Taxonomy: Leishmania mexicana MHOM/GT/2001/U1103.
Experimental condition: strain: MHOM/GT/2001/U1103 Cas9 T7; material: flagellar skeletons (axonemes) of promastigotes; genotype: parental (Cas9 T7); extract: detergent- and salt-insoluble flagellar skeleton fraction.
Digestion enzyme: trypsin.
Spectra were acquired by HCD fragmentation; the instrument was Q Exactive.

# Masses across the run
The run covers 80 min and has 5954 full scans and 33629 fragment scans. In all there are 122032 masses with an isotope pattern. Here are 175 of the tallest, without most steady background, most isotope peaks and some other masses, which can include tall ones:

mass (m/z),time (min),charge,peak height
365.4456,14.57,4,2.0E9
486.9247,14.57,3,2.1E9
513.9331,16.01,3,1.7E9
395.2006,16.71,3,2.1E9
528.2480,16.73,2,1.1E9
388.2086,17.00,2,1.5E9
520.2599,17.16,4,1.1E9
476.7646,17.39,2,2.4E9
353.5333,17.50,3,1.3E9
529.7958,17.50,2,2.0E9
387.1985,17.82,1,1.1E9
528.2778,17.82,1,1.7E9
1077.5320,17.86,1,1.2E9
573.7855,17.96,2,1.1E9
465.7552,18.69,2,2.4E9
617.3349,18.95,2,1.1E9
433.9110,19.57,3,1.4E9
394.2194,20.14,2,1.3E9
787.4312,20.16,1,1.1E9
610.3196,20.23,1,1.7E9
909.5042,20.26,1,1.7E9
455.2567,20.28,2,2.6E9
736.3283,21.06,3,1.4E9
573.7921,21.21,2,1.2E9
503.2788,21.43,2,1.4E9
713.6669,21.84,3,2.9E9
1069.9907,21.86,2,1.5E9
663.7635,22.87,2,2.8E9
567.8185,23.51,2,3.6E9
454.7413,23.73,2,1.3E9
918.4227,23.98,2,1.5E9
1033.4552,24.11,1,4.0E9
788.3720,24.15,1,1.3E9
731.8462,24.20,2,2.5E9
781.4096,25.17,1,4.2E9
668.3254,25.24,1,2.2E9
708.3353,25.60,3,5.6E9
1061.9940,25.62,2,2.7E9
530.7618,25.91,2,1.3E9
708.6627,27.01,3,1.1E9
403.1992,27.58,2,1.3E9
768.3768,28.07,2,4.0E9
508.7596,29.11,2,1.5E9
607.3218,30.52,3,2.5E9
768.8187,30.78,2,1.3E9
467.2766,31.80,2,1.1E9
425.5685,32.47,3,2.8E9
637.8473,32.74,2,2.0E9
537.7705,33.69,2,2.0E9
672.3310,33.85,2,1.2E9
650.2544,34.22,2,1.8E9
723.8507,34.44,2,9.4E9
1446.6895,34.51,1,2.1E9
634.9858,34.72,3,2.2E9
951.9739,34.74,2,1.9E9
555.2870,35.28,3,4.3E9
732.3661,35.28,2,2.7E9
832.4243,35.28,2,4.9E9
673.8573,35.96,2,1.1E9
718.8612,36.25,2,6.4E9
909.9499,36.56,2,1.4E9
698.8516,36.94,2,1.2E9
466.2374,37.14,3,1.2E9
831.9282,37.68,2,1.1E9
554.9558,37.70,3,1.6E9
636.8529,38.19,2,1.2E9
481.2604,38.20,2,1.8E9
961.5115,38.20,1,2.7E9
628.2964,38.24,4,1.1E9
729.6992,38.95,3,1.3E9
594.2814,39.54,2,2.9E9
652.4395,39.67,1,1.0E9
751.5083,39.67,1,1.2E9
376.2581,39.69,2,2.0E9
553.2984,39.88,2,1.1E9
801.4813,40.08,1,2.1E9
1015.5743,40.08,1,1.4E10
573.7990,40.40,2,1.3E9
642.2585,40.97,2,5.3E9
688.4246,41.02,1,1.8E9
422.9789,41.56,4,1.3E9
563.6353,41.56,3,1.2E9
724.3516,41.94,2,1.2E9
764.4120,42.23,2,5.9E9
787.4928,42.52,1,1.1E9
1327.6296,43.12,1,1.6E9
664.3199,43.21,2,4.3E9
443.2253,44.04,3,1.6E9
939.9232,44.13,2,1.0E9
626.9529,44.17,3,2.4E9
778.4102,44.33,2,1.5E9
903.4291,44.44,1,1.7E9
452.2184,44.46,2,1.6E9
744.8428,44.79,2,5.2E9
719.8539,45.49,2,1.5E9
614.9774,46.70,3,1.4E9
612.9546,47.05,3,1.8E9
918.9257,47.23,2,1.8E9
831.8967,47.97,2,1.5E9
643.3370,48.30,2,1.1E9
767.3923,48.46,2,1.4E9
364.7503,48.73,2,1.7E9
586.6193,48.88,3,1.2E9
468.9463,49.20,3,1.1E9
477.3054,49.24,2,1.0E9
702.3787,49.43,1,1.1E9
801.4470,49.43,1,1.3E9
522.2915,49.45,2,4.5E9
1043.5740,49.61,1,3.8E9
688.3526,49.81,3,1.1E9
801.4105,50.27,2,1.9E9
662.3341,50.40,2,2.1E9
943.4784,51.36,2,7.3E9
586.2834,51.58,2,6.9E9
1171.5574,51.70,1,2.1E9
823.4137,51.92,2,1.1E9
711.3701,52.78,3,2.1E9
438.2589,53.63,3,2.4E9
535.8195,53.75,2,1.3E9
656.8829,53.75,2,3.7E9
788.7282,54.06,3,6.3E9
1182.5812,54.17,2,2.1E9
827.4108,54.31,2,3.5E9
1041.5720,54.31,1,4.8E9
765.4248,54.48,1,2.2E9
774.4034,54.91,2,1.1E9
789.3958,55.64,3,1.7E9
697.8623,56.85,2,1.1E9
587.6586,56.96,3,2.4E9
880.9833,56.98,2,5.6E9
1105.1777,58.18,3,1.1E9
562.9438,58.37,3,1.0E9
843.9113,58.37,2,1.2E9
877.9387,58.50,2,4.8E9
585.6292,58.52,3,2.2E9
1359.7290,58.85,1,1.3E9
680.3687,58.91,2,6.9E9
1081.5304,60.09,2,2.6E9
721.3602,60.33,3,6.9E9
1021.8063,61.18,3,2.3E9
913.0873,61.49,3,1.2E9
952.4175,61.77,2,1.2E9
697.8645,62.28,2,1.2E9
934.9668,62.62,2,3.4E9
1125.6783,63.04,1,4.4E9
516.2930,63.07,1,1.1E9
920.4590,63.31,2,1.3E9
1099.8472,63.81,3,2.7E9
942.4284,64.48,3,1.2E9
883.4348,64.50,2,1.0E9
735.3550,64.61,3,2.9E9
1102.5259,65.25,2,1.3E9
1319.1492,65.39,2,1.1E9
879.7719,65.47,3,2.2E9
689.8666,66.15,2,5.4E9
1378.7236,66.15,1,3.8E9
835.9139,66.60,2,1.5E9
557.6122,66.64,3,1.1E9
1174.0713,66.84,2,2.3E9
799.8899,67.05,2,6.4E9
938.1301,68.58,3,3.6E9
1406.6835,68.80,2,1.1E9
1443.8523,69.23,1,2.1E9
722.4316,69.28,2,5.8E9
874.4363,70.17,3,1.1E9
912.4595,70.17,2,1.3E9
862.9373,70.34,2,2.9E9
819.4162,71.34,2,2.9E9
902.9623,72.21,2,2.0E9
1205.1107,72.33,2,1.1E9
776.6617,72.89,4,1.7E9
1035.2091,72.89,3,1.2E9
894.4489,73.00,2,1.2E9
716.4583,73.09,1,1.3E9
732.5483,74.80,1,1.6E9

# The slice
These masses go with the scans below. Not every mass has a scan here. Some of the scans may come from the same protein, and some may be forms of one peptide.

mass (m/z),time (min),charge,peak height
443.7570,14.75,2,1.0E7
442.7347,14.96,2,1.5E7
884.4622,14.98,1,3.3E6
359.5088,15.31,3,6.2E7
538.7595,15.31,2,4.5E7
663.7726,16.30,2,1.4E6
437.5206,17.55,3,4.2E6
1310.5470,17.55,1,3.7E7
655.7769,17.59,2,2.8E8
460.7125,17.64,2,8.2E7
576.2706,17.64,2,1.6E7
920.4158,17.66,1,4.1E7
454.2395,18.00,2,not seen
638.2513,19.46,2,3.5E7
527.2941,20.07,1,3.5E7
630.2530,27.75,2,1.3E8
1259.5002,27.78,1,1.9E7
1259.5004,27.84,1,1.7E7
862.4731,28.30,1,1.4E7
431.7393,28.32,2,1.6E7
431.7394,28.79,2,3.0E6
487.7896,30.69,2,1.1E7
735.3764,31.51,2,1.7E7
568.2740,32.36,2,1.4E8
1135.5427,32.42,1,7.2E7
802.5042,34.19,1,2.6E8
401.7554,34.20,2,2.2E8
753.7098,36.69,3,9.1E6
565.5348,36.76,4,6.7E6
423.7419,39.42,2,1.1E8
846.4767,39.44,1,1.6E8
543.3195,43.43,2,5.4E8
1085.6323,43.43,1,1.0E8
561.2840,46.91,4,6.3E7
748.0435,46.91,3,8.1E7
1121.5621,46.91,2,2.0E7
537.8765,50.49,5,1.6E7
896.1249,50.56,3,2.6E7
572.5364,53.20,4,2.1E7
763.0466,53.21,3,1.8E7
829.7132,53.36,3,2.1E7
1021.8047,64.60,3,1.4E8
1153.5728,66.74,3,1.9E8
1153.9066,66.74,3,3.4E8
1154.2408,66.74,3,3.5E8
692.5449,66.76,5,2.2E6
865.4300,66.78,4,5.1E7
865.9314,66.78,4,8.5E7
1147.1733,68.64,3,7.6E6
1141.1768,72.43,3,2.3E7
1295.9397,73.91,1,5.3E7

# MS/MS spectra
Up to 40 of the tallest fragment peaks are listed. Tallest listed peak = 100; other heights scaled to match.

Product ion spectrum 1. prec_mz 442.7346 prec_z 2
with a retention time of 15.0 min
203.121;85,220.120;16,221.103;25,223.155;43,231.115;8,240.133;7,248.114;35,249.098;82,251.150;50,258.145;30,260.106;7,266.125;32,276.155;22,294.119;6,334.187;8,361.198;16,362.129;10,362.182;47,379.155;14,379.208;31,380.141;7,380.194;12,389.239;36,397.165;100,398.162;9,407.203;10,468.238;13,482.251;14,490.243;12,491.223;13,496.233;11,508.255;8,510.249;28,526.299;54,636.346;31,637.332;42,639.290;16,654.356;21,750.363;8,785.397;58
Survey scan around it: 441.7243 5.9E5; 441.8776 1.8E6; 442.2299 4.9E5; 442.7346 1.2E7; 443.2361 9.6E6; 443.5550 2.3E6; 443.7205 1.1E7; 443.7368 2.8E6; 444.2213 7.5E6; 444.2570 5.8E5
Annotation: 397.165 MQH internal | 203.121 a2 | 785.397 y6 | 526.299 y4 | 362.182 HIE-H2O internal | 637.332 y5-NH3 | 389.239 y3 | 636.346 y5-H2O | 379.208 QHI internal | 258.145 y2-H2O | 510.249 MQHI internal | 276.155 y2 | 654.356 y5 | 468.238 a4 | 380.194 HIE internal | 496.233 b4 | 231.115 b2
Suggested sequence: VMQHIEK, 0.90

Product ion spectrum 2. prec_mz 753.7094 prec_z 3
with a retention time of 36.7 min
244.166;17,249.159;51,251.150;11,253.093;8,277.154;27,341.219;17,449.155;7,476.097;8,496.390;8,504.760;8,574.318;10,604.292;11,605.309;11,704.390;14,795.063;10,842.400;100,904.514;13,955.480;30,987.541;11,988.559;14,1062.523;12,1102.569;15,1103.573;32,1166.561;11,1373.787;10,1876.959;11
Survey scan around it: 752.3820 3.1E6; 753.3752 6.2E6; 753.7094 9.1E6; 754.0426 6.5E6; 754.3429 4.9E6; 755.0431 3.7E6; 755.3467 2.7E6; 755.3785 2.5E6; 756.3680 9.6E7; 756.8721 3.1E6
Annotation: 842.400 b7 | 1103.573 y10-CH4SO M+1 | 955.480 b8 | 1102.569 y10-CH4SO | 704.390 y6 | 904.514 y8 | 604.292 b10++ | 987.541 y9-CH4SO | 1166.561 y10
Suggested sequence: IEREQADIHDM[+15.9949]SLVETSLR with an M+1 precursor, 0.90

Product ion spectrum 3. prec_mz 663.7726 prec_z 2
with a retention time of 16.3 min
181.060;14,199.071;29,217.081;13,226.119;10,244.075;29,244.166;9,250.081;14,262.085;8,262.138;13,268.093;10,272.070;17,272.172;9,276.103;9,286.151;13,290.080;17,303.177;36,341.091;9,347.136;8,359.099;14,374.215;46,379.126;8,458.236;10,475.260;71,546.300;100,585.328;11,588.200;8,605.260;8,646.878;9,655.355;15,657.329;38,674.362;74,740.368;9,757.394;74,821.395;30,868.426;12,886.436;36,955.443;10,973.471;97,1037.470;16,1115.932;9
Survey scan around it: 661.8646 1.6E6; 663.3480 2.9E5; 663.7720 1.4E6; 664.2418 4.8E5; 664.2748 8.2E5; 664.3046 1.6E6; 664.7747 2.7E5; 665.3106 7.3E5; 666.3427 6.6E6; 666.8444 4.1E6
Annotation: 546.300 y5 | 973.471 y9-CH4SO | 674.362 y6 | 757.394 y7-CH4SO | 475.260 y4 | 374.215 y3 | 657.329 y6-NH3 | 303.177 y2 | 886.436 y8-CH4SO | 821.395 y7 | 199.071 SE-H2O internal | 272.070 b2-H2O | 290.080 b2 | 1037.470 y9 | 359.099 b3-H2O | 217.081 SE internal | 286.151 y2-NH3 | 458.236 y4-NH3 | 276.103 M[+15.9949]Q internal | 347.136 M[+15.9949]QA internal | 262.085 a2
Suggested sequence: EC[+57.0215]SEM[+15.9949]QATAQR, 0.99

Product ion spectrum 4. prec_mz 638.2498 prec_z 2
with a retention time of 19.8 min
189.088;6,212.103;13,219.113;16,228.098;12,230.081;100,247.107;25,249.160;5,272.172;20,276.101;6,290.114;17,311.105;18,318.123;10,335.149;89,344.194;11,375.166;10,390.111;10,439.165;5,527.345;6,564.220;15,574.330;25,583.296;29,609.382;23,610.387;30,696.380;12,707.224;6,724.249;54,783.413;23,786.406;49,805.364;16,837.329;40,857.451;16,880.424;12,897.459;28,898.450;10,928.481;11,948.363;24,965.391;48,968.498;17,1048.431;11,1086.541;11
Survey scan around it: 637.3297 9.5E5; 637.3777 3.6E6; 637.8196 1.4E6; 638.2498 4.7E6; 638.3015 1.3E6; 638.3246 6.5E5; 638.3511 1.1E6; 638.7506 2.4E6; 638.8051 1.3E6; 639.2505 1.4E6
Annotation: 335.149 y2 | 724.249 y5 | 965.391 y7 | 837.329 y6 | 247.107 b2-CH4SO | 948.363 y7-NH3 | 311.105 b2 | 564.220 y4 | 1048.431 y8-CH4SO | 375.166 b3-CH4SO | 318.123 y2-NH3 | 707.224 y5-NH3 | 439.165 b3
Suggested sequence: YM[+15.9949]QLC[+57.0215]NDC[+57.0215]R, 0.99

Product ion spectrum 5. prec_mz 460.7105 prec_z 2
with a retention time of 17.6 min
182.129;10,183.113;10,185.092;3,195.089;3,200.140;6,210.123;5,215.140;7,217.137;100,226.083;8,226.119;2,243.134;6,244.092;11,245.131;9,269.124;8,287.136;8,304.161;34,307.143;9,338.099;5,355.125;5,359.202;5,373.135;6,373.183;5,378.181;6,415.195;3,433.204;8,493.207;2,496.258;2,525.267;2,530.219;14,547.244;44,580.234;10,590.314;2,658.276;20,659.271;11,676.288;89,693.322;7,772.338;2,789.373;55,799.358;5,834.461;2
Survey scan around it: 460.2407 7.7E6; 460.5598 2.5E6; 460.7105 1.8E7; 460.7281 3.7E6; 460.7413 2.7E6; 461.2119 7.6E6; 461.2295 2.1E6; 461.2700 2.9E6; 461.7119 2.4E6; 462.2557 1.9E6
Annotation: 217.137 a2 | 676.288 y5 | 789.373 y6 | 547.244 y4 | 304.161 y2 | 658.276 y5-H2O | 530.219 y4-NH3 | 244.092 EN internal | 245.131 b2 | 433.204 y3 | 226.083 EN-H2O internal | 287.136 y2-NH3 | 215.140 LE-CO internal | 243.134 LE internal | 373.135 ENE internal | 355.125 ENE-H2O internal | 415.195 y3-H2O | 772.338 y6-NH3
Suggested sequence: MLENEER, 0.99

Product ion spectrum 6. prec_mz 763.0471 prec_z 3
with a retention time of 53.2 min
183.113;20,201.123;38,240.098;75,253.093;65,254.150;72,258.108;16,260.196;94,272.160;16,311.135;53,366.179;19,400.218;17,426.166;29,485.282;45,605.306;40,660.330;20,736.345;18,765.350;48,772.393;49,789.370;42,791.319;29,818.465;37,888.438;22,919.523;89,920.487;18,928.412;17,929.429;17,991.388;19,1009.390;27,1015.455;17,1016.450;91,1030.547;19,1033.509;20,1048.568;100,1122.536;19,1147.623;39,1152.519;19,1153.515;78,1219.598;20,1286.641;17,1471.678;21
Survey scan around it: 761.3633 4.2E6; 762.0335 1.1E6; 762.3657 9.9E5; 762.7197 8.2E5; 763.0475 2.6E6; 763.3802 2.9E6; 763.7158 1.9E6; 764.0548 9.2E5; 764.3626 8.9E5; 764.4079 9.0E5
Annotation: 1048.568 y9 | 260.196 y2 | 919.523 y8 | 240.098 b2-H2O | 253.093 HD internal | 311.135 b3-H2O | 1147.623 y10 | 201.123 SL internal | 818.465 y7 | 426.166 b4-H2O | 791.319 b7-H2O | 1009.390 b9-H2O | 183.113 SL-H2O internal | 1030.547 y9-H2O | 366.179 DIH internal | 258.108 b2
Suggested sequence: EQADIHDMSLVETSLRSDIK, 0.90

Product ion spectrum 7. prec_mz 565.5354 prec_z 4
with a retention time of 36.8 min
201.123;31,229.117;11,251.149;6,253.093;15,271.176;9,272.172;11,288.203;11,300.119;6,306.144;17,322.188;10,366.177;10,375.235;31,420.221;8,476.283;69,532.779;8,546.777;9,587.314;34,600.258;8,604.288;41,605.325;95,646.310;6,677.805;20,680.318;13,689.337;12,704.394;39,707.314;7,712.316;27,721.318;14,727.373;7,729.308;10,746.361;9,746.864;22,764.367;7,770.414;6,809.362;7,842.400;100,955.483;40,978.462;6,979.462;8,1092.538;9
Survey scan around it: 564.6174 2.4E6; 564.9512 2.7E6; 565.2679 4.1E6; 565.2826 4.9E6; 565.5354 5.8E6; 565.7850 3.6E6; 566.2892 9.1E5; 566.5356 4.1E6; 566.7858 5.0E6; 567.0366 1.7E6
Annotation: 842.400 b7 | 605.325 y5 | 476.283 y4 | 604.288 b10++ | 955.483 b8 | 704.394 y6 | 587.314 y5-H2O | 201.123 SL internal | 375.235 y3 | 712.316 b12-H2O++ | 677.805 b11++ | 253.093 HD internal | 721.318 b12++ | 229.117 DI internal | 288.203 y2 | 366.177 DIH internal | 546.777 b9++ | 1092.538 b9 | 271.176 y2-NH3 | 727.373 b6 | 251.149 IH internal
Suggested sequence: IEREQADIHDM[+15.9949]SLVETSLR with an M+1 precursor, 0.99

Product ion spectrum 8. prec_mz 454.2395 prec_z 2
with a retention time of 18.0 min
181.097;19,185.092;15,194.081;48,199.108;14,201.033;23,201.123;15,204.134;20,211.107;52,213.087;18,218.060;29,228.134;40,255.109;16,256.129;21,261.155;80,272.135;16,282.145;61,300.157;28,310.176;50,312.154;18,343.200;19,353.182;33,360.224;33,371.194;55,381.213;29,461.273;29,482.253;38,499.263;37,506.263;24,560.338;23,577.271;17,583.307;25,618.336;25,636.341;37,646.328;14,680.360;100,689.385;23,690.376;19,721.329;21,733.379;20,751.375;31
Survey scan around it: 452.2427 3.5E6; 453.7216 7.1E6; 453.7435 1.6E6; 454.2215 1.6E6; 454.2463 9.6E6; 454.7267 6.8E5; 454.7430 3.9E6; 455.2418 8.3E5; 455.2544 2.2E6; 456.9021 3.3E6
Annotation: 499.263 b4 | 636.341 y5 | 751.375 y6 | 618.336 y5-H2O | 255.109 b2-NH3 | 272.135 b2 | 646.328 b5
Suggested sequence: RDVQFSR, 0.90
Likely co-fragmented peptide: GC[+57.0215]EVTVGGK (2+), giving 204.134 y2 | 218.060 b2 | 261.155 y3 | 360.224 y4 | 461.273 y5 | 560.338 y6 | 689.385 y7

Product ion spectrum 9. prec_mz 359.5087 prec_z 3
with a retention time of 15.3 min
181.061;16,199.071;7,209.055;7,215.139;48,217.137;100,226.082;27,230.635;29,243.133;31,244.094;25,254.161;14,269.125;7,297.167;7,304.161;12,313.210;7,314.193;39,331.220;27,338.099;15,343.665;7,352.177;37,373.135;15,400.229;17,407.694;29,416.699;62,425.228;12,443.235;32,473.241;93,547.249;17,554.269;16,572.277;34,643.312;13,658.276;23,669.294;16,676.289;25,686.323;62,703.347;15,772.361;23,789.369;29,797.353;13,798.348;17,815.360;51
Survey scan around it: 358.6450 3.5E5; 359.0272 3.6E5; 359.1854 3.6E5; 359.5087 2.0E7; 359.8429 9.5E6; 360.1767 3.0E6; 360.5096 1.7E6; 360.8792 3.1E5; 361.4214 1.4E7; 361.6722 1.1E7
Annotation: 217.137 a2 | 473.241 y7++ | 686.323 y5-NH3 | 416.699 y6++ | 815.360 y6-NH3 | 215.139 LE-CO internal | 314.193 y2-NH3 | 352.177 y5++ | 572.277 y4-NH3 | 443.235 y3-NH3 | 243.133 LE internal | 407.694 y6-H2O++ | 230.635 y3++ | 331.220 y2 | 226.082 EN-H2O internal | 244.094 EN internal | 373.135 ENE internal | 703.347 y5 | 313.210 y2-H2O | 343.665 y5-NH3++
Suggested sequence: MLENEERR, 0.99

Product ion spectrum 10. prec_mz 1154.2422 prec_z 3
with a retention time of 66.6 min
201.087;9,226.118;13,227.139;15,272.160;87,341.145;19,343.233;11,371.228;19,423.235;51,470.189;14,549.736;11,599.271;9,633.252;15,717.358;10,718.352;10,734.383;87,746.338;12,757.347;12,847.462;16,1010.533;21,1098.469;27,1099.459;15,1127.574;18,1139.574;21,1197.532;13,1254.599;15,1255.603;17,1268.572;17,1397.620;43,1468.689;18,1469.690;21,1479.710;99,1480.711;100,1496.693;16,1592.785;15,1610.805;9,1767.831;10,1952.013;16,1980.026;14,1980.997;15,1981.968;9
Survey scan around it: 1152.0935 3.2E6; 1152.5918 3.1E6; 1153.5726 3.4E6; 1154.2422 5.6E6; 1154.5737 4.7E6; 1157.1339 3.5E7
Annotation: 1480.711 y12 M+1 | 1479.710 y12 | 734.383 y6 | 272.160 b3 | 423.235 y3 | 1469.690 b14 M+1 | 1139.574 y9 | 1010.533 y8 | 371.228 b4 | 341.145 PQD internal | 1127.574 b11 | 1468.689 b14 | 1255.603 y10 M+1 | 847.462 y7 | 1254.599 y10 | 1592.785 y13 | 633.252 PQDEY internal | 470.189 PQDE internal | 226.118 PQ internal | 746.338 PQDEYI internal | 343.233 a4 | 717.358 y6-NH3 | 1767.831 b17 | 201.087 AE internal
Suggested sequence: SALVPSASREEPEDVAEVLPQDEYIPVDTFR with an M+2 precursor, 0.90

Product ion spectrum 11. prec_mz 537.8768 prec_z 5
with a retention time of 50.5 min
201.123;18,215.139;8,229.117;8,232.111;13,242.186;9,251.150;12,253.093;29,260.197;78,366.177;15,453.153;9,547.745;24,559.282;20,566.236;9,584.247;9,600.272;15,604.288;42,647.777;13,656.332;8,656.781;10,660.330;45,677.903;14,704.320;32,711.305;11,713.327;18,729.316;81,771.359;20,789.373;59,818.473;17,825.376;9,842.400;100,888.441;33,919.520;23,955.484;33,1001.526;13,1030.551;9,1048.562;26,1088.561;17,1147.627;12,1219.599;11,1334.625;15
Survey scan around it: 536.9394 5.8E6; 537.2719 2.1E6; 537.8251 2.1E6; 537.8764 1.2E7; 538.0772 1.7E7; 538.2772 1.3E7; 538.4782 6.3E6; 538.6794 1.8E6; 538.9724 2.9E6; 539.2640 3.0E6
Compared with scan 6, this peptide measures about 398.23 Da heavier. The peaks in common include scan 6's y2, y7, y8, y9 and y10. Shifted by that mass: that scan's b2 to 656.332 (b5 here).
Annotation: 842.400 b7 | 260.197 y2 | 604.288 b10++ | 955.484 b8 | 704.320 b12-H2O++ | 253.093 HD internal | 1048.562 y9 | 919.520 y8 | 713.327 b12++ | 201.123 SL internal | 818.473 y7 | 366.177 DIH internal | 1147.627 y10 | 251.150 IH internal | 242.186 y2-H2O | 1030.551 y9-H2O | 825.376 b7-NH3 | 656.332 b5 | 229.117 DI internal | 215.139 a2
Suggested sequence: IEREQADIHDMSLVETSLRSDIK, 0.90

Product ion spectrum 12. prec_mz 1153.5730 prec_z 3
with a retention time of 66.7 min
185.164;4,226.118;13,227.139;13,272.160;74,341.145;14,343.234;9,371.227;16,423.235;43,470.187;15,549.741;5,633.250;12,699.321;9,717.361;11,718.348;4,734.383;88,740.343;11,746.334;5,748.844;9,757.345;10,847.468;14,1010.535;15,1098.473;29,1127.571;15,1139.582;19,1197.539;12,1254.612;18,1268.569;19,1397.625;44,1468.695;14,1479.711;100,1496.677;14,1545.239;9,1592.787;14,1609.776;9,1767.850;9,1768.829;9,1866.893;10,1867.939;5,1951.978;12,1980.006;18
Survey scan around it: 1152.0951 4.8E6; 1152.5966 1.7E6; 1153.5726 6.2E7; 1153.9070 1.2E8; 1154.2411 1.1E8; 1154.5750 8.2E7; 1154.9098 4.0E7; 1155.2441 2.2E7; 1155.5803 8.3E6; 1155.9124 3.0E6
Annotation: 1479.711 y12 | 734.383 y6 | 272.160 b3 | 423.235 y3 | 1139.582 y9 | 1254.612 y10 | 1980.006 b19 | 371.227 b4 | 1010.535 y8 | 470.187 PQDE internal | 1127.571 b11 | 341.145 PQD internal | 1468.695 b14 | 1592.787 y13 | 847.468 y7 | 226.118 PQ internal | 633.250 PQDEY internal | 717.361 y6-NH3 | 1866.893 b18 | 1767.850 b17 | 343.234 a4 | 746.334 PQDEYI internal
Suggested sequence: SALVPSASREEPEDVAEVLPQDEYIPVDTFR, 0.90

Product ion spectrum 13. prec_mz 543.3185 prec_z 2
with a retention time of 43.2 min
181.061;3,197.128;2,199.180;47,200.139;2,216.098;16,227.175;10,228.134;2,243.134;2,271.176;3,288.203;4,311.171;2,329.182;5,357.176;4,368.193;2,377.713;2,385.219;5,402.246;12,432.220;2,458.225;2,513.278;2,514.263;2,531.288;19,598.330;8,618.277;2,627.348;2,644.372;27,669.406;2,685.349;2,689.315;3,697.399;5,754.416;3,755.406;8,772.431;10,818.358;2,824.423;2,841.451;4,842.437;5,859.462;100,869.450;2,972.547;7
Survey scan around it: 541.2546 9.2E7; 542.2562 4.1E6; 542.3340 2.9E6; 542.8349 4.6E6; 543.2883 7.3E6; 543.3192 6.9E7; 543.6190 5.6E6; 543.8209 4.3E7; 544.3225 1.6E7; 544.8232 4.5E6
Annotation: 859.462 y7 | 199.180 a2 | 644.372 y5 | 531.288 y4 | 216.098 SQ internal | 402.246 y3 | 772.431 y6 | 227.175 b2 | 755.406 y6-NH3 | 972.547 y8 | 385.219 y3-NH3 | 842.437 y7-NH3 | 329.182 ISQ internal | 841.451 y7-H2O | 357.176 IEN internal | 288.203 y2 | 271.176 y2-NH3 | 754.416 y6-H2O | 513.278 y4-H2O | 514.263 y4-NH3 | 243.134 IE internal | 627.348 y5-NH3 | 377.713 y6-H2O++ | 311.171 ISQ-H2O internal | 228.134 NL internal | 458.225 SQIE internal | 200.139 NL-CO internal
Suggested sequence: LISQIENLR, 0.99

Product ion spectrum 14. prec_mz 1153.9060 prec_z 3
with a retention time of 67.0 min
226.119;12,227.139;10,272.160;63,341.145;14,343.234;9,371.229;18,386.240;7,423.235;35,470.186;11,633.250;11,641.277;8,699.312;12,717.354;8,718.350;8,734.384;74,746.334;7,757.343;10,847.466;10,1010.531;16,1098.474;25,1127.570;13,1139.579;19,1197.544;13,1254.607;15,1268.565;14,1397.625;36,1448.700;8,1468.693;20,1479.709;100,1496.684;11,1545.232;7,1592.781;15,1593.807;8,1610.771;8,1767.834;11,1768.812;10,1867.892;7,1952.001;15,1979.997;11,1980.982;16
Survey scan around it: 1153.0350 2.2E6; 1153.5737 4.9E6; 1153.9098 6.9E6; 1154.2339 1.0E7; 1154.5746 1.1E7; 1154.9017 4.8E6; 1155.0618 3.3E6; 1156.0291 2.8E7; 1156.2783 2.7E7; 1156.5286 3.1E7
Annotation: 1479.709 y12 | 734.384 y6 | 272.160 b3 | 423.235 y3 | 1468.693 b14 | 1139.579 y9 | 371.229 b4 | 1010.531 y8 | 1592.781 y13 | 1254.607 y10 | 1952.001 a19 | 341.145 PQD internal | 1127.570 b11 | 226.119 PQ internal | 470.186 PQDE internal | 1767.834 b17 | 633.250 PQDEY internal | 1979.997 b19 | 847.466 y7 | 343.234 a4 | 641.277 PEDVAE internal | 717.354 y6-NH3 | 746.334 PQDEYI internal
Suggested sequence: SALVPSASREEPEDVAEVLPQDEYIPVDTFR with an M+1 precursor, 0.70

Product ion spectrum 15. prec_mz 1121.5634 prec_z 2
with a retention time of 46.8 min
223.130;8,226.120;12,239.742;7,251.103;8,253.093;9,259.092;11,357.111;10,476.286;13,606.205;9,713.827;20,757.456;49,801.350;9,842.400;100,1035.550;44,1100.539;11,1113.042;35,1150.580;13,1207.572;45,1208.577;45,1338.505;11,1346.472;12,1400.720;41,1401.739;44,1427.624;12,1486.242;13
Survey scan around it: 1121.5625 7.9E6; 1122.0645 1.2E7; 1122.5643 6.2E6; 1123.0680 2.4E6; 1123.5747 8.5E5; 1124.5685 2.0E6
Annotation: 842.400 b7 | 1208.577 b10 M+1 | 1207.572 b10 | 1035.550 y9 | 1400.720 y12 | 1113.042 precursor-NH3++ | 476.286 y4 | 1150.580 y10 | 253.093 HD internal
Suggested sequence: IEREQADIHDMSLVETSLR, 0.60

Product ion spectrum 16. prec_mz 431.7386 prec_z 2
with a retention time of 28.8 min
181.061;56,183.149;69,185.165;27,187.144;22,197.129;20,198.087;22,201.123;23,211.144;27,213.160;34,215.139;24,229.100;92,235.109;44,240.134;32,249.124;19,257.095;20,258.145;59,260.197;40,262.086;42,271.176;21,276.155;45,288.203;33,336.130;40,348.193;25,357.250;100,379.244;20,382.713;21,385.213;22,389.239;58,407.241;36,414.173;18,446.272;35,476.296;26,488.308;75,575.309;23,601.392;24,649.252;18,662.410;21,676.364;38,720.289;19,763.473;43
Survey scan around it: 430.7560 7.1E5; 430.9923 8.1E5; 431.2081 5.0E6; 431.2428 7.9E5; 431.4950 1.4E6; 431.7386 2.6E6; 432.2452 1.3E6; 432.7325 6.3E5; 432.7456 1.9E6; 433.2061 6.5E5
Annotation: 488.308 y4 | 258.145 y2-H2O | 389.239 y3 | 276.155 y2 | 262.086 b2 | 601.392 y5 | 198.087 b2-CH4SO
Suggested sequence: NM[+15.9949]LVLEK, 0.99

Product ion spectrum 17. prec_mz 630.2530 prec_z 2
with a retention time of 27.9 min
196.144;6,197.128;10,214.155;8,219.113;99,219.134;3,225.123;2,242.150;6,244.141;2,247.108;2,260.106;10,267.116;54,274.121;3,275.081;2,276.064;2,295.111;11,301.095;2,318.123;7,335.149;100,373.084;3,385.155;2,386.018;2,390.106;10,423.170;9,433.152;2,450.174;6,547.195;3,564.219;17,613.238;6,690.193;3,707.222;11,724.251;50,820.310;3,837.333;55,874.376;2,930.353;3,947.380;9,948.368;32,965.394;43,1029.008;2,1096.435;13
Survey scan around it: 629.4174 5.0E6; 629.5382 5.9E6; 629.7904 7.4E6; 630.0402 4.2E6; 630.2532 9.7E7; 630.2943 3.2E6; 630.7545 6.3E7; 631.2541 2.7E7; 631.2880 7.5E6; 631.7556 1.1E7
Against scan 4, the neutral mass is about 15.99 Da lighter. Shared peaks include scan 4's y2, y4, y5, y6 and y7. Moved by the same mass: that scan's b2 to 295.111, b3 to 423.170.
Annotation: 335.149 y2 | 837.333 y6 | 267.116 a2 | 724.251 y5 | 965.394 y7 | 948.368 y7-NH3 | 564.219 y4 | 1096.435 y8 | 295.111 b2 | 707.222 y5-NH3 | 390.106 C[+57.0215]ND internal | 260.106 MQ internal | 423.170 b3 | 947.380 y7-H2O | 214.155 QL-CO internal | 318.123 y2-NH3 | 450.174 y3 | 242.150 QL internal | 547.195 y4-NH3 | 820.310 y6-NH3 | 274.121 LC[+57.0215] internal | 275.081 C[+57.0215]N internal | 433.152 y3-NH3 | 276.064 DC[+57.0215] internal
Suggested sequence: YMQLC[+57.0215]NDC[+57.0215]R, 0.99

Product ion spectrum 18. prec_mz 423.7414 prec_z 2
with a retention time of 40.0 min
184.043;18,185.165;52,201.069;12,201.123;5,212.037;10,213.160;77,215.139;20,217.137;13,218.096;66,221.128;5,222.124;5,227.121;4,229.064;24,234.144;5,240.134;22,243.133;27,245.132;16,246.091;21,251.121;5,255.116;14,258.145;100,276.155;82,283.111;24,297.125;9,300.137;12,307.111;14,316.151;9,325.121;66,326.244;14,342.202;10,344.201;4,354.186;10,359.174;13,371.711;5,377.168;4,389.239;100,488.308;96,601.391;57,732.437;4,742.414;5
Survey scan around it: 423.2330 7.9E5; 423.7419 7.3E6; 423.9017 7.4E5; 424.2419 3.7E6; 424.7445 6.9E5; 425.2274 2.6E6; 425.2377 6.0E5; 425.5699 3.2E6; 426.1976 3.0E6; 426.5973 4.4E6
Compared with scan 16, this peptide measures about 15.99 Da lighter. The peaks in common include that scan's y2, y3, y4 and y5. Moved by the same mass: that scan's b2 to 246.091.
Annotation: 389.239 y3 | 258.145 y2-H2O | 488.308 y4 | 276.155 y2 | 213.160 LV internal | 218.096 a2 | 601.391 y5 | 185.165 LV-CO internal | 243.133 LE internal | 229.064 b2-NH3 | 246.091 b2 | 215.139 LE-CO internal | 245.132 ML internal | 326.244 LVL internal | 217.137 ML-CO internal | 359.174 b3 | 342.202 VLE internal | 732.437 y6 | 344.201 MLV internal
Suggested sequence: NMLVLEK, 0.99

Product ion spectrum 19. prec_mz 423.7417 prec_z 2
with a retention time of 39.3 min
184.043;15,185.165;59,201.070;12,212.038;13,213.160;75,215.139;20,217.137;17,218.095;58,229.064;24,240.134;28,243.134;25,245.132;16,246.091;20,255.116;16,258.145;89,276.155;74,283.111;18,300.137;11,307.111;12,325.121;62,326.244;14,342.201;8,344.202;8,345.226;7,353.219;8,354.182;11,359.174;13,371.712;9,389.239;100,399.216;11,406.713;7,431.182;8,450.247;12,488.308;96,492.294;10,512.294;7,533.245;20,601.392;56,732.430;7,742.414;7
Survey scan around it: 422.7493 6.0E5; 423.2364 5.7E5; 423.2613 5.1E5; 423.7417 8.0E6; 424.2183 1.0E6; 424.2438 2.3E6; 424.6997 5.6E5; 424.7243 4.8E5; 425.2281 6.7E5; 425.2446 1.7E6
Same precursor as scan 18. Recurring here: that scan's b2, b3, y2, y3, y4, y5 and y6.
Annotation: 389.239 y3 | 488.308 y4 | 258.145 y2-H2O | 213.160 LV internal | 276.155 y2 | 185.165 LV-CO internal | 218.095 a2 | 601.392 y5 | 243.134 LE internal | 229.064 b2-NH3 | 215.139 LE-CO internal | 246.091 b2 | 217.137 ML-CO internal | 245.132 ML internal | 326.244 LVL internal | 359.174 b3 | 344.202 MLV internal | 342.201 VLE internal | 732.430 y6
Suggested sequence: NMLVLEK, 0.99

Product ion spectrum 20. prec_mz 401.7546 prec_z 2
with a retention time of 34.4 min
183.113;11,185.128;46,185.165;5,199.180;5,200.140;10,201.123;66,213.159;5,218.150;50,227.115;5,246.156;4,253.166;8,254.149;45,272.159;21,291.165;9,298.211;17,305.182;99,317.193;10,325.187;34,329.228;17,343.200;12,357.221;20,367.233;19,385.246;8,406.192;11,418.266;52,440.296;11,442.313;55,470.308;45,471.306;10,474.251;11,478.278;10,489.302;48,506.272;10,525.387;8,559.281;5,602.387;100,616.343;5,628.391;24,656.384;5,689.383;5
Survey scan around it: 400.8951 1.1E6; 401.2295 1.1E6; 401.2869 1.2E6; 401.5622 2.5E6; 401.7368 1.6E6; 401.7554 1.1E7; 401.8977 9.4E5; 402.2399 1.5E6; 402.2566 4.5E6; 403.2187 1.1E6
Annotation: 602.387 y6 | 305.182 y3 | 201.123 b2 | 418.266 y4 | 218.150 y2 | 489.302 y5 | 185.128 LA internal | 254.149 ALS-H2O internal | 272.159 ALS internal | 367.233 b4-H2O | 298.211 LAL internal | 343.200 ALSA internal | 183.113 b2-H2O | 200.140 y2-H2O | 385.246 b4 | 213.159 VL internal | 185.165 VL-CO internal
Suggested sequence: TVLALSAK, 0.99

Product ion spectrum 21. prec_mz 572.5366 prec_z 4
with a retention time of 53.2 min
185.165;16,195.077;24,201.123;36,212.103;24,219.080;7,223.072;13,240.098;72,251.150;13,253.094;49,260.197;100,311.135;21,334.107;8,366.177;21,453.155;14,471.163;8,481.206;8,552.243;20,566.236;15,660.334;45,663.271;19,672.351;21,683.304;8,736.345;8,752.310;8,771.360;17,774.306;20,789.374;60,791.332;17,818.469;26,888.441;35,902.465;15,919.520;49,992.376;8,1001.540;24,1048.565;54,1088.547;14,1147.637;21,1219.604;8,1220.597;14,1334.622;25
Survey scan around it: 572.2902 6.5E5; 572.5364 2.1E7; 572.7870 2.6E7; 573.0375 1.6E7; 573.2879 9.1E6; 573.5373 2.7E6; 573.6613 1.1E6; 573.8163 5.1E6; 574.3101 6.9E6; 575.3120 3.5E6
Same neutral mass as scan 6, in a different charge state and at about the same time. Shared peaks include that scan's y2, y7, y8, y9 and y10.
Annotation: 260.197 y2 | 240.098 b2-H2O | 1048.565 y9 | 919.520 y8 | 818.469 y7 | 311.135 b3-H2O | 1147.637 y10 | 366.177 DIH internal | 791.332 b7-H2O | 481.206 DIHD internal | 334.107 DMS internal | 471.163 HDMS internal
Suggested sequence: EQADIHDMSLVETSLRSDIK, 0.90

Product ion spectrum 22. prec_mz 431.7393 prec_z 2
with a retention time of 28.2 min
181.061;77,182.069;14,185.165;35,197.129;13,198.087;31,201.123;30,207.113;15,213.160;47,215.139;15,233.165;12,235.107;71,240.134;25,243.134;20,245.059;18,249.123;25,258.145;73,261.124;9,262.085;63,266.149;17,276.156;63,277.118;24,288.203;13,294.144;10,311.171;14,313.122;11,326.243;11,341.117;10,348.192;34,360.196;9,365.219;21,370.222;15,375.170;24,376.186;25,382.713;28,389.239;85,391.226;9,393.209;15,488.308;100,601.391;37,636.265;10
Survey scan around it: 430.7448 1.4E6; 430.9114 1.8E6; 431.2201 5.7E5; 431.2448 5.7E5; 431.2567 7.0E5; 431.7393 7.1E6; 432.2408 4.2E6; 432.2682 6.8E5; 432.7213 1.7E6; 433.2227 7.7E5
Same precursor as scan 16. The peaks in common include scan 16's b2, y2, y3, y4 and y5.
Annotation: 488.308 y4 | 389.239 y3 | 258.145 y2-H2O | 262.085 b2 | 276.156 y2 | 601.391 y5 | 198.087 b2-CH4SO | 375.170 b3 | 245.059 b2-NH3 | 311.171 b3-CH4SO | 326.243 LVL internal | 360.196 M[+15.9949]LV internal
Suggested sequence: NM[+15.9949]LVLEK, 0.99

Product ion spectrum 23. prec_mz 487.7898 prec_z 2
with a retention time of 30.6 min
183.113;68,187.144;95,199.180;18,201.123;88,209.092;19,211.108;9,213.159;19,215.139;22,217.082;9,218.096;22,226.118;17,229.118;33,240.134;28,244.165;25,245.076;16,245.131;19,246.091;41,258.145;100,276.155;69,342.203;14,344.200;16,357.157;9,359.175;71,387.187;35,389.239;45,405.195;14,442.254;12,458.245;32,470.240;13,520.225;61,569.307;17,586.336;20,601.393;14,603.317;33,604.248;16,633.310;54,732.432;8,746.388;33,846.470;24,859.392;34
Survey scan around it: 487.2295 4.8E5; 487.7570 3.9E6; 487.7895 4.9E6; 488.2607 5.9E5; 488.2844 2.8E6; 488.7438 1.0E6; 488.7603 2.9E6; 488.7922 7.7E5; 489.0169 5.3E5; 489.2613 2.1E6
Relative to scan 19, this peptide measures about 128.10 Da heavier. The peaks in common include scan 19's y2, y3, y5 and y6.
Annotation: 258.145 y2-H2O | 359.175 NML internal | 276.155 y2 | 389.239 y3 | 458.245 NMLV internal | 846.470 y7 | 586.336 b5 | 226.118 b2-NH3 | 569.307 b5-NH3 | 344.200 MLV internal | 342.203 VLE internal | 601.393 y5 | 470.240 b4-NH3 | 357.157 b3-NH3 | 732.432 y6
Suggested sequence: KNMLVLEK, 0.99

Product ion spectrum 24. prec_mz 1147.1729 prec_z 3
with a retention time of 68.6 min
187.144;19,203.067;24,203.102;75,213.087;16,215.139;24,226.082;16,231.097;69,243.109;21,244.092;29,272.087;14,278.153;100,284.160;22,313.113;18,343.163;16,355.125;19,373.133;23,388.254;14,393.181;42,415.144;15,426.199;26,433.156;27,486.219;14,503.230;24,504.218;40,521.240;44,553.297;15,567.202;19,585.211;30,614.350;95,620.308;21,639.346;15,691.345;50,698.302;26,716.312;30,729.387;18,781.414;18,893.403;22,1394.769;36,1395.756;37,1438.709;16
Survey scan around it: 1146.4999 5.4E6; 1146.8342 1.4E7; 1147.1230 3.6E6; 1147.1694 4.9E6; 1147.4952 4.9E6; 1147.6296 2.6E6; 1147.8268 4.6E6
Annotation: 278.153 y2 | 203.102 a2 | 231.097 b2 | 691.345 y6 | 521.240 y4 | 393.181 y3 | 716.312 b7-H2O | 244.092 EN internal | 433.156 b4 | 215.139 TL internal | 203.067 SD internal | 503.230 y4-H2O | 893.403 y8 | 620.308 y5 | 187.144 TL-CO internal | 213.087 b2-H2O | 343.163 VQD internal | 1438.709 y12 | 226.082 EN-H2O internal | 415.144 b4-H2O
Suggested sequence: TESDSTLIENSIAC[+57.0215]M[+15.9949]ESDREFLSDAVQDMK with an M+2 precursor, 0.70 or TESDSTLIEN[+0.9840]SIAC[+57.0215]M[+15.9949]ESDREFLSDAVQDMK with an M+1 precursor, 0.15
A deamidated peptide is hard to tell from a heavier isotope of the unmodified one.

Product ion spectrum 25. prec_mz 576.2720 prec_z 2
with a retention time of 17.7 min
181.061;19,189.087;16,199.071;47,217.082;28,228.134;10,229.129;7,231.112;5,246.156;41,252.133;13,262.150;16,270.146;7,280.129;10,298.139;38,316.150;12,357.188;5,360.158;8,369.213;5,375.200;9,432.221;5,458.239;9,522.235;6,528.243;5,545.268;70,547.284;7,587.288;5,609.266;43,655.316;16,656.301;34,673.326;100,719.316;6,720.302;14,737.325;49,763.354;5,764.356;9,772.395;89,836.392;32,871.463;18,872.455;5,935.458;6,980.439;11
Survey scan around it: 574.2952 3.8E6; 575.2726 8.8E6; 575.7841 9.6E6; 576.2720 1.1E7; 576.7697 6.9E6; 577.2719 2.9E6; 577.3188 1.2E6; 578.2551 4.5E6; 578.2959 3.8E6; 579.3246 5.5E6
Annotation: 673.326 y6-CH4SO | 772.395 y7-CH4SO | 545.268 y5-CH4SO | 737.325 y6 | 199.071 b2-H2O | 609.266 y5 | 246.156 y2 | 298.139 b3-H2O | 836.392 y7 | 217.082 b2 | 871.463 y8-CH4SO | 189.087 a2 | 720.302 y6-NH3 | 316.150 b3 | 228.134 VQ internal | 375.200 y3 | 458.239 y4-CH4SO | 360.158 y6-H2O++ | 229.129 y2-NH3 | 719.316 y6-H2O | 522.235 y4 | 935.458 y8 | 357.188 y3-H2O
Suggested sequence: ESVVQSM[+15.9949]EAR, 0.99

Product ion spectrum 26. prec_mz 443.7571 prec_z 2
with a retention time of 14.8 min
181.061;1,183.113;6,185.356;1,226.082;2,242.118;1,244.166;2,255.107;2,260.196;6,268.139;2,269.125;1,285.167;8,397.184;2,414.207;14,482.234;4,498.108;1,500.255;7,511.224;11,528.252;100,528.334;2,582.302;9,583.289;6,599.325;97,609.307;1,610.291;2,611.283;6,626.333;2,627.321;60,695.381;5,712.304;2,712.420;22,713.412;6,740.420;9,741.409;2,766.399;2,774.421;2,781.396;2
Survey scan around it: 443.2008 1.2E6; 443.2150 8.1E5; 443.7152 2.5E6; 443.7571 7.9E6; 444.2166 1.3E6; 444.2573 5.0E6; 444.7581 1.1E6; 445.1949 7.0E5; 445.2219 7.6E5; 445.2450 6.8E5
Annotation: 528.252 b4 | 599.325 a5 | 627.321 b5 | 414.207 b3 | 511.224 b4-NH3 | 285.167 b2 | 500.255 a4 | 260.196 y2 | 397.184 b3-NH3 | 268.139 b2-NH3 | 610.291 b5-NH3 | 609.307 b5-H2O
Suggested sequence: RQENVIK, 0.95

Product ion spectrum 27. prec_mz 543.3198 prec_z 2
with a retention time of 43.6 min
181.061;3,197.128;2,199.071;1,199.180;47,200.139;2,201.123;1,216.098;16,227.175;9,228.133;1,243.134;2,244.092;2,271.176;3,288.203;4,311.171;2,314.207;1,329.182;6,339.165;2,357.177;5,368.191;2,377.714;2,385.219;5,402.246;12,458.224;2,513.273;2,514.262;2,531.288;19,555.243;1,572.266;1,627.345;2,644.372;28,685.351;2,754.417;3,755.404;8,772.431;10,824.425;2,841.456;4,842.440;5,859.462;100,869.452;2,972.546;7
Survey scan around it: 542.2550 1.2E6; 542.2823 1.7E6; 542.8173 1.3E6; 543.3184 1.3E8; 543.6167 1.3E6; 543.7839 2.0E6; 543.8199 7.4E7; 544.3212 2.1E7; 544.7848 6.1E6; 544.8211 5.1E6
Same precursor as scan 13 and at about the same time. Shared peaks include scan 13's b2, y2, y3, y4, y5, y6, y7 and y8.
Annotation: 859.462 y7 | 199.180 a2 | 644.372 y5 | 531.288 y4 | 216.098 SQ internal | 402.246 y3 | 772.431 y6 | 227.175 b2 | 755.404 y6-NH3 | 972.546 y8 | 329.182 ISQ internal | 842.440 y7-NH3 | 385.219 y3-NH3 | 357.177 IEN internal | 841.456 y7-H2O | 288.203 y2 | 271.176 y2-NH3 | 754.417 y6-H2O | 200.139 NL-CO internal | 311.171 ISQ-H2O internal | 514.262 y4-NH3 | 458.224 SQIE internal | 339.165 IEN-H2O internal | 244.092 EN internal | 243.134 IE internal | 377.714 y6-H2O++ | 627.345 y5-NH3 | 513.273 y4-H2O | 228.133 NL internal | 201.123 IS internal | 314.207 b3
Suggested sequence: LISQIENLR, 0.99

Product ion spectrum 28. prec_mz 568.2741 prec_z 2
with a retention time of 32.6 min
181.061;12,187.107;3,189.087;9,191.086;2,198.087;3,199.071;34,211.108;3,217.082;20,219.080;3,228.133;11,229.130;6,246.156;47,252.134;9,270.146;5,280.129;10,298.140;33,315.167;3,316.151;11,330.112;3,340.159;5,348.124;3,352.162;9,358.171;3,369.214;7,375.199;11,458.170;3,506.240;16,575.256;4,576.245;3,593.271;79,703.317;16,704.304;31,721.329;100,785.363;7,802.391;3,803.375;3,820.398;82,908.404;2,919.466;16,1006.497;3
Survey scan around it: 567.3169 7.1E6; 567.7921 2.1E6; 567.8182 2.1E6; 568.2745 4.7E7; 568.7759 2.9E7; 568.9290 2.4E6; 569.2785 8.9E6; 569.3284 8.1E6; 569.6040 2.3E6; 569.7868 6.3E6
Against scan 25, the neutral mass is about 16.00 Da lighter. Shared peaks include that scan's b2, b3, y2 and y3. Moved by the same mass: that scan's y4 to 506.240, y5 to 593.271, y6 to 721.329, y7 to 820.398, y8 to 919.466.
Annotation: 721.329 y6 | 820.398 y7 | 593.271 y5 | 246.156 y2 | 199.071 b2-H2O | 298.140 b3-H2O | 704.304 y6-NH3 | 217.082 b2 | 703.317 y6-H2O | 506.240 y4 | 919.466 y8 | 375.199 y3 | 316.151 b3 | 228.133 VQ internal | 352.162 y6-H2O++ | 189.087 a2 | 229.130 y2-NH3 | 575.256 y5-H2O | 576.245 y5-NH3 | 348.124 SME internal | 187.107 SV internal | 803.375 y7-NH3 | 802.391 y7-H2O | 1006.497 y9 | 330.112 SME-H2O internal | 219.080 SM internal | 315.167 VQS internal | 358.171 y3-NH3 | 191.086 SM-CO internal
Suggested sequence: ESVVQSMEAR, 0.99

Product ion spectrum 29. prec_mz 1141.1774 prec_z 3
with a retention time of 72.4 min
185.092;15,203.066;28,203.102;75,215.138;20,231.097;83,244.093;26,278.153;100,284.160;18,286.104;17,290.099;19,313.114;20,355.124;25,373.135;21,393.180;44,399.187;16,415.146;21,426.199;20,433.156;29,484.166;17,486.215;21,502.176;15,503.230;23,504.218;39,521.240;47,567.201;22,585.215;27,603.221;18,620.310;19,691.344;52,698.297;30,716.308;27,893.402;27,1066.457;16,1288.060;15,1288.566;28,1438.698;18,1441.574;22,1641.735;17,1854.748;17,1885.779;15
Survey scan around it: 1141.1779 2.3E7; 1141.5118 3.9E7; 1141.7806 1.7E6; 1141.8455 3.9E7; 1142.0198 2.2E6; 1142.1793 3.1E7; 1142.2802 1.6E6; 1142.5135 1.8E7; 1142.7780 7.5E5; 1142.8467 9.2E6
Annotation: 278.153 y2 | 231.097 b2 | 203.102 a2 | 691.344 y6 | 521.240 y4 | 393.180 y3 | 433.156 b4 | 203.066 SD internal | 1288.566 y22++ M+1 | 893.402 y8 | 716.308 b7-H2O | 244.093 EN internal | 503.230 y4-H2O | 415.146 b4-H2O | 215.138 TL internal | 290.099 SDS internal | 620.310 y5 | 1438.698 y12 | 603.221 b6-H2O | 1066.457 y18++ | 502.176 b5-H2O | 1288.060 y22++
Suggested sequence: TESDSTLIENSIAC[+57.0215]MESDREFLSDAVQDMK, 0.90

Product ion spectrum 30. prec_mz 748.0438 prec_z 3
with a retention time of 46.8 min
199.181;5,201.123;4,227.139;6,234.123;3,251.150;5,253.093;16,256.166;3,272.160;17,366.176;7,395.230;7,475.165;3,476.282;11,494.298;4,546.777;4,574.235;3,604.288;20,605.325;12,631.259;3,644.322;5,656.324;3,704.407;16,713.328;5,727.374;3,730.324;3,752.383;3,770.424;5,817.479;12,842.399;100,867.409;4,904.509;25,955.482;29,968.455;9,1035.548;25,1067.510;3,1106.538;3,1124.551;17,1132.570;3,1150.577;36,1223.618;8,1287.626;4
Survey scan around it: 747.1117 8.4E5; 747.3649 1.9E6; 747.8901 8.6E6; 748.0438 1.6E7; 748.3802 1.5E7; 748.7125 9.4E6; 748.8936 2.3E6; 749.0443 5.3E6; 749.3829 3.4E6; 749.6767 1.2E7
Relative to scan 11, this peptide measures about 443.24 Da lighter. Shared peaks include that scan's b7, b8, b10++ and b12++. Moved by the same mass: that scan's y8 to 476.282 (y4 here), y9 to 605.325 (y5 here).
Annotation: 842.399 b7 | 1150.577 y10 | 955.482 b8 | 1035.548 y9 | 904.509 y8 | 604.288 b10++ | 253.093 HD internal | 605.325 y5 | 817.479 y7 | 476.282 y4 | 366.176 DIH internal | 251.150 IH internal | 713.328 b12++ | 644.322 y11++ | 546.777 b9++ | 1287.626 y11 | 201.123 SL internal | 727.374 b6 | 1132.570 y10-H2O
Suggested sequence: IEREQADIHDMSLVETSLR, 0.99

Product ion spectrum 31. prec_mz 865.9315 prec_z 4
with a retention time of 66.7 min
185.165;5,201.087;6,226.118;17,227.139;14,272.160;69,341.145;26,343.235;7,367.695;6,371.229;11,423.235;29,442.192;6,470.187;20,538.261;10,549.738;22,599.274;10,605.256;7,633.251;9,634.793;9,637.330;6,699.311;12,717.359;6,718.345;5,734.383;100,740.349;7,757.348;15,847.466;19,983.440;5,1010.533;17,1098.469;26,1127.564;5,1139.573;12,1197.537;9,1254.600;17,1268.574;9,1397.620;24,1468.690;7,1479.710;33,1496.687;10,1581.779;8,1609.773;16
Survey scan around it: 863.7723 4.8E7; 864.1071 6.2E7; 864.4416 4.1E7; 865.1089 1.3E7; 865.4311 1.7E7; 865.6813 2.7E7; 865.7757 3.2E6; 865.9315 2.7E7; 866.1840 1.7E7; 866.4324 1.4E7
Annotation: 734.383 y6 | 272.160 b3 | 1479.710 y12 | 423.235 y3 | 341.145 PQD internal | 470.187 PQDE internal | 847.466 y7 | 1010.533 y8 | 1254.600 y10 | 226.118 PQ internal | 1139.573 y9 | 371.229 b4 | 538.261 y4 | 633.251 PQDEY internal | 1468.690 b14 | 343.235 a4 | 717.359 y6-NH3 | 201.087 AE internal | 367.695 y6++ | 637.330 y5 | 1127.564 b11
Suggested sequence: SALVPSASREEPEDVAEVLPQDEYIPVDTFR with an M+2 precursor, 0.90

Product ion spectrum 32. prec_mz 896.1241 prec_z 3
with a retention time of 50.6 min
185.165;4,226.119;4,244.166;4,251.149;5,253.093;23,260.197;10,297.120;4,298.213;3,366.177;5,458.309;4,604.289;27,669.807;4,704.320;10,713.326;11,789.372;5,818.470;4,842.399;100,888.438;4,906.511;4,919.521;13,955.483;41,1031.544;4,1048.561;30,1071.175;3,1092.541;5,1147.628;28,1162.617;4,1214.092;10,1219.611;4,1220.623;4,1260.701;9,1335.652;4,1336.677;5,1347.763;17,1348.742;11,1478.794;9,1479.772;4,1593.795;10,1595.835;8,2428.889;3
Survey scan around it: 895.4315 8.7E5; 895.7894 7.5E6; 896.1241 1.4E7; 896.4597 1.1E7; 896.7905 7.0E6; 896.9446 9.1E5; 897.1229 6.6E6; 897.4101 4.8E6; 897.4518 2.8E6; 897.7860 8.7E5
Annotation: 842.399 b7 | 955.483 b8 | 1048.561 y9 | 1147.628 y10 | 604.289 b10++ | 253.093 HD internal | 1347.763 y12 | 919.521 y8 | 713.326 b12++ | 704.320 b12-H2O++ | 260.197 y2 | 1593.795 y14 | 1260.701 y11 | 1478.794 y13 | 366.177 DIH internal | 1092.541 b9 | 251.149 IH internal | 818.470 y7 | 1031.544 y9-NH3 | 669.807 b11++
Suggested sequence: IEREQADIHDMSLVETSLRSDIK with an M+1 precursor, 0.99

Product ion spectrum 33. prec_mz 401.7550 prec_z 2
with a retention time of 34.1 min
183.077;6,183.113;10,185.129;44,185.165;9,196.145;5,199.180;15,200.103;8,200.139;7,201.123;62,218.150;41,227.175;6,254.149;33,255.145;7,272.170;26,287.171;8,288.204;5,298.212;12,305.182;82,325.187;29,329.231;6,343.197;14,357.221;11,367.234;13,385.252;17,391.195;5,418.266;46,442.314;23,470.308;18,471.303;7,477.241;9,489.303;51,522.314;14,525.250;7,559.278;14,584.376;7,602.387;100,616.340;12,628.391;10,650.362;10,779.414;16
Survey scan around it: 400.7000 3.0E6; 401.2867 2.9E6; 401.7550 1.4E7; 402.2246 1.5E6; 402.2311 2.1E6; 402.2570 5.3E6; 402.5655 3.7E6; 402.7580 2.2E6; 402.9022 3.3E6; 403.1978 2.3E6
Same precursor as scan 20 and at about the same time. Shared peaks include that scan's b2, y2, y3, y4, y5 and y6.
Annotation: 602.387 y6 | 305.182 y3 | 201.123 b2 | 489.303 y5 | 418.266 y4 | 185.129 LA internal | 218.150 y2 | 343.197 ALSA internal | 367.234 b4-H2O | 298.212 LAL internal | 183.113 b2-H2O | 287.171 y3-H2O | 200.139 y2-H2O | 584.376 y6-H2O
Suggested sequence: TVLALSAK, 0.99

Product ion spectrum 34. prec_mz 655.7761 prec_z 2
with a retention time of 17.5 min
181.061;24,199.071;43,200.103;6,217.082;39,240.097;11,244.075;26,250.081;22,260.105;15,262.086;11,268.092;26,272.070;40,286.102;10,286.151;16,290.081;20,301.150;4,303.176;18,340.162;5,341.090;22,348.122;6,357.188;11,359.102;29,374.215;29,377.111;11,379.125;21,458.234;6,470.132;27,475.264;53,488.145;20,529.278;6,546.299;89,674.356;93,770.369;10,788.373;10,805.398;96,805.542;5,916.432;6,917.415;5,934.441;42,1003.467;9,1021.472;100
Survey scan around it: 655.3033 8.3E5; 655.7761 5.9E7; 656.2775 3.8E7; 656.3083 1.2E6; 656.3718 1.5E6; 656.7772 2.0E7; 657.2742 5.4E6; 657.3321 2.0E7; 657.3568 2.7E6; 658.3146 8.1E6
Against scan 3, this peptide measures about 15.99 Da lighter. Shared peaks include scan 3's b2, y2, y3, y4, y5 and y6. Moved by the same mass: that scan's y7 to 805.398, y9 to 1021.472.
Annotation: 1021.472 y9 | 805.398 y7 | 674.356 y6 | 546.299 y5 | 475.264 y4 | 199.071 SE-H2O internal | 934.441 y8 | 272.070 b2-H2O | 217.082 SE internal | 374.215 y3 | 359.102 b3-H2O | 290.081 b2 | 488.145 b4-H2O | 303.176 y2 | 286.151 y2-NH3 | 260.105 MQ internal | 377.111 b3 | 262.086 a2 | 357.188 y3-NH3 | 788.373 y7-NH3 | 1003.467 y9-H2O | 458.234 y4-NH3 | 200.103 QA internal | 916.432 y8-H2O | 348.122 SEM internal | 529.278 y5-NH3 | 917.415 y8-NH3 | 301.150 QAT internal
Suggested sequence: EC[+57.0215]SEMQATAQR, 0.99

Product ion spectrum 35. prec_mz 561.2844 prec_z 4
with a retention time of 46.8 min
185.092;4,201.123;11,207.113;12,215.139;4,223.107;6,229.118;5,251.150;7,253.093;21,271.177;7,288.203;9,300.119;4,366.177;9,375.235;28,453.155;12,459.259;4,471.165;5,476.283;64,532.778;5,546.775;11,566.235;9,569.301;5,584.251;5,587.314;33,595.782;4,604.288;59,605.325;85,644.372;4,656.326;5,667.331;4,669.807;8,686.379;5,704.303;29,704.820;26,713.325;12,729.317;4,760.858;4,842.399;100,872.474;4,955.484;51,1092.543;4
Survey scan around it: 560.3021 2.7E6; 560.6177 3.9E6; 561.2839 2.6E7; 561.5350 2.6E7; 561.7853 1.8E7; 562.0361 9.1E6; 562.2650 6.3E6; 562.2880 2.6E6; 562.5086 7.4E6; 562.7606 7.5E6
Same neutral mass as scan 30, in a different charge state and at about the same time. The peaks in common include scan 30's b7, b8, b9++, b10++, b12++, y4 and y5.
Annotation: 842.399 b7 | 605.325 y5 | 476.283 y4 | 604.288 b10++ | 955.484 b8 | 587.314 y5-H2O | 375.235 y3 | 253.093 HD internal | 713.325 b12++ | 201.123 SL internal | 546.775 b9++ | 288.203 y2 | 366.177 DIH internal | 669.807 b11++ | 251.150 IH internal | 271.177 y2-NH3 | 686.379 y6-H2O | 471.165 HDMS internal | 229.118 DI internal | 1092.543 b9 | 459.259 y4-NH3 | 760.858 b13-H2O++ | 215.139 a2 | 667.331 y17+++
Suggested sequence: IEREQADIHDMSLVETSLR, 0.99

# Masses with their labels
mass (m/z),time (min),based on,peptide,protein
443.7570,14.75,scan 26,RQENVIK,Uncharacterized protein (E9B6Q0)
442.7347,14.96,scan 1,VMQHIEK,Uncharacterized protein (E9B6Q0)
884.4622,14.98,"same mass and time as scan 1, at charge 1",VMQHIEK,Uncharacterized protein (E9B6Q0)
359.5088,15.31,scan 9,MLENEERR,Uncharacterized protein (E9B6Q0)
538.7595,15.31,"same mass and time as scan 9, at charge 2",MLENEERR,Uncharacterized protein (E9B6Q0)
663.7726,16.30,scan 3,EC[+57.0215]SEM[+15.9949]QATAQR,Uncharacterized protein (E9B6Q0)
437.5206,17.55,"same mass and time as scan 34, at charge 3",EC[+57.0215]SEMQATAQR,Uncharacterized protein (E9B6Q0)
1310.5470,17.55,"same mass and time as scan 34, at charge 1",EC[+57.0215]SEMQATAQR,Uncharacterized protein (E9B6Q0)
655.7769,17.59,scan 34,EC[+57.0215]SEMQATAQR,Uncharacterized protein (E9B6Q0)
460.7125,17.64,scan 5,MLENEER,Uncharacterized protein (E9B6Q0)
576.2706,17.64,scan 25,ESVVQSM[+15.9949]EAR,Uncharacterized protein (E9B6Q0)
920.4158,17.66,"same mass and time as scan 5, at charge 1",MLENEER,Uncharacterized protein (E9B6Q0)
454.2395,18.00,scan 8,RDVQFSR,Uncharacterized protein (E9B6Q0)
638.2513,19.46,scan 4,YM[+15.9949]QLC[+57.0215]NDC[+57.0215]R,Uncharacterized protein (E9B6Q0)
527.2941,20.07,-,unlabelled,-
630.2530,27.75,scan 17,YMQLC[+57.0215]NDC[+57.0215]R,Uncharacterized protein (E9B6Q0)
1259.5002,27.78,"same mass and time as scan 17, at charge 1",YMQLC[+57.0215]NDC[+57.0215]R,Uncharacterized protein (E9B6Q0)
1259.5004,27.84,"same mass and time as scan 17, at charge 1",YMQLC[+57.0215]NDC[+57.0215]R,Uncharacterized protein (E9B6Q0)
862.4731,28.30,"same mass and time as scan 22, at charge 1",NM[+15.9949]LVLEK,Uncharacterized protein (E9B6Q0)
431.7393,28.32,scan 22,NM[+15.9949]LVLEK,Uncharacterized protein (E9B6Q0)
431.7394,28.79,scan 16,NM[+15.9949]LVLEK,Uncharacterized protein (E9B6Q0)
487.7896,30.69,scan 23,KNMLVLEK,Uncharacterized protein (E9B6Q0)
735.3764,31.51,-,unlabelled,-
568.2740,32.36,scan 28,ESVVQSMEAR,Uncharacterized protein (E9B6Q0)
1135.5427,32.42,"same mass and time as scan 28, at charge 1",ESVVQSMEAR,Uncharacterized protein (E9B6Q0)
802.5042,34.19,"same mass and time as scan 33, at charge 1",TVLALSAK,Uncharacterized protein (E9B6Q0)
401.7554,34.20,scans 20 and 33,TVLALSAK,Uncharacterized protein (E9B6Q0)
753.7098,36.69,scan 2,IEREQADIHDM[+15.9949]SLVETSLR with an M+1 precursor,Uncharacterized protein (E9B6Q0)
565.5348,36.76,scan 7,IEREQADIHDM[+15.9949]SLVETSLR with an M+1 precursor,Uncharacterized protein (E9B6Q0)
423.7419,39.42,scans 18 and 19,NMLVLEK,Uncharacterized protein (E9B6Q0)
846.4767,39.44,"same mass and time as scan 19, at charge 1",NMLVLEK,Uncharacterized protein (E9B6Q0)
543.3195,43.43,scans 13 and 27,LISQIENLR,Uncharacterized protein (E9B6Q0)
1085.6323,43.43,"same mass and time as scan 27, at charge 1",LISQIENLR,Uncharacterized protein (E9B6Q0)
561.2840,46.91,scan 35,IEREQADIHDMSLVETSLR,Uncharacterized protein (E9B6Q0)
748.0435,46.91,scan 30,IEREQADIHDMSLVETSLR,Uncharacterized protein (E9B6Q0)
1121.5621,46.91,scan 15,IEREQADIHDMSLVETSLR (uncertain),"Uncharacterized protein (E9B6Q0), if the peptide is right"
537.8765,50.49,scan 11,IEREQADIHDMSLVETSLRSDIK,Uncharacterized protein (E9B6Q0)
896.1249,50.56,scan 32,IEREQADIHDMSLVETSLRSDIK with an M+1 precursor,Uncharacterized protein (E9B6Q0)
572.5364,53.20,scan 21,EQADIHDMSLVETSLRSDIK,Uncharacterized protein (E9B6Q0)
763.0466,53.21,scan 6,EQADIHDMSLVETSLRSDIK,Uncharacterized protein (E9B6Q0)
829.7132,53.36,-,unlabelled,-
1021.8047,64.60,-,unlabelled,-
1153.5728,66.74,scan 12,SALVPSASREEPEDVAEVLPQDEYIPVDTFR,Uncharacterized protein (E9B6Q0)
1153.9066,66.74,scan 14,SALVPSASREEPEDVAEVLPQDEYIPVDTFR with an M+1 precursor (uncertain),"Uncharacterized protein (E9B6Q0), if the peptide is right"
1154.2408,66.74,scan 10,SALVPSASREEPEDVAEVLPQDEYIPVDTFR with an M+2 precursor,Uncharacterized protein (E9B6Q0)
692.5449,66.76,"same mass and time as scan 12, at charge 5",SALVPSASREEPEDVAEVLPQDEYIPVDTFR,Uncharacterized protein (E9B6Q0)
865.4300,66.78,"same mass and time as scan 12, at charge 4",SALVPSASREEPEDVAEVLPQDEYIPVDTFR,Uncharacterized protein (E9B6Q0)
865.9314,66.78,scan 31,SALVPSASREEPEDVAEVLPQDEYIPVDTFR with an M+2 precursor,Uncharacterized protein (E9B6Q0)
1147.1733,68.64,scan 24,TESDSTLIENSIAC[+57.0215]M[+15.9949]ESDREFLSDAVQDMK with an M+2 precursor (uncertain),Uncharacterized protein (E9B6Q0)
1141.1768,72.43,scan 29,TESDSTLIENSIAC[+57.0215]MESDREFLSDAVQDMK,Uncharacterized protein (E9B6Q0)
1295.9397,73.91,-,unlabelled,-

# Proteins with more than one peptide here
- Scans 1, 2, 3, 4, 5, 6, 7, 8, 9, 10, 11, 12, 13, 16, 17, 18, 19, 20, 21, 22, 23, 24, 25, 26, 27, 28, 29, 30, 31, 32, 33, 34 and 35: 17 peptides of Uncharacterized protein (LMXM_34_3720, E9B6Q0). These scans cover residues 129-158, 170-185, 188-196, 201-211, 225-254, 259-265, 301-331, 347-371 and 404-412 of its 440 residues. Scans 14 and 15 may belong here too.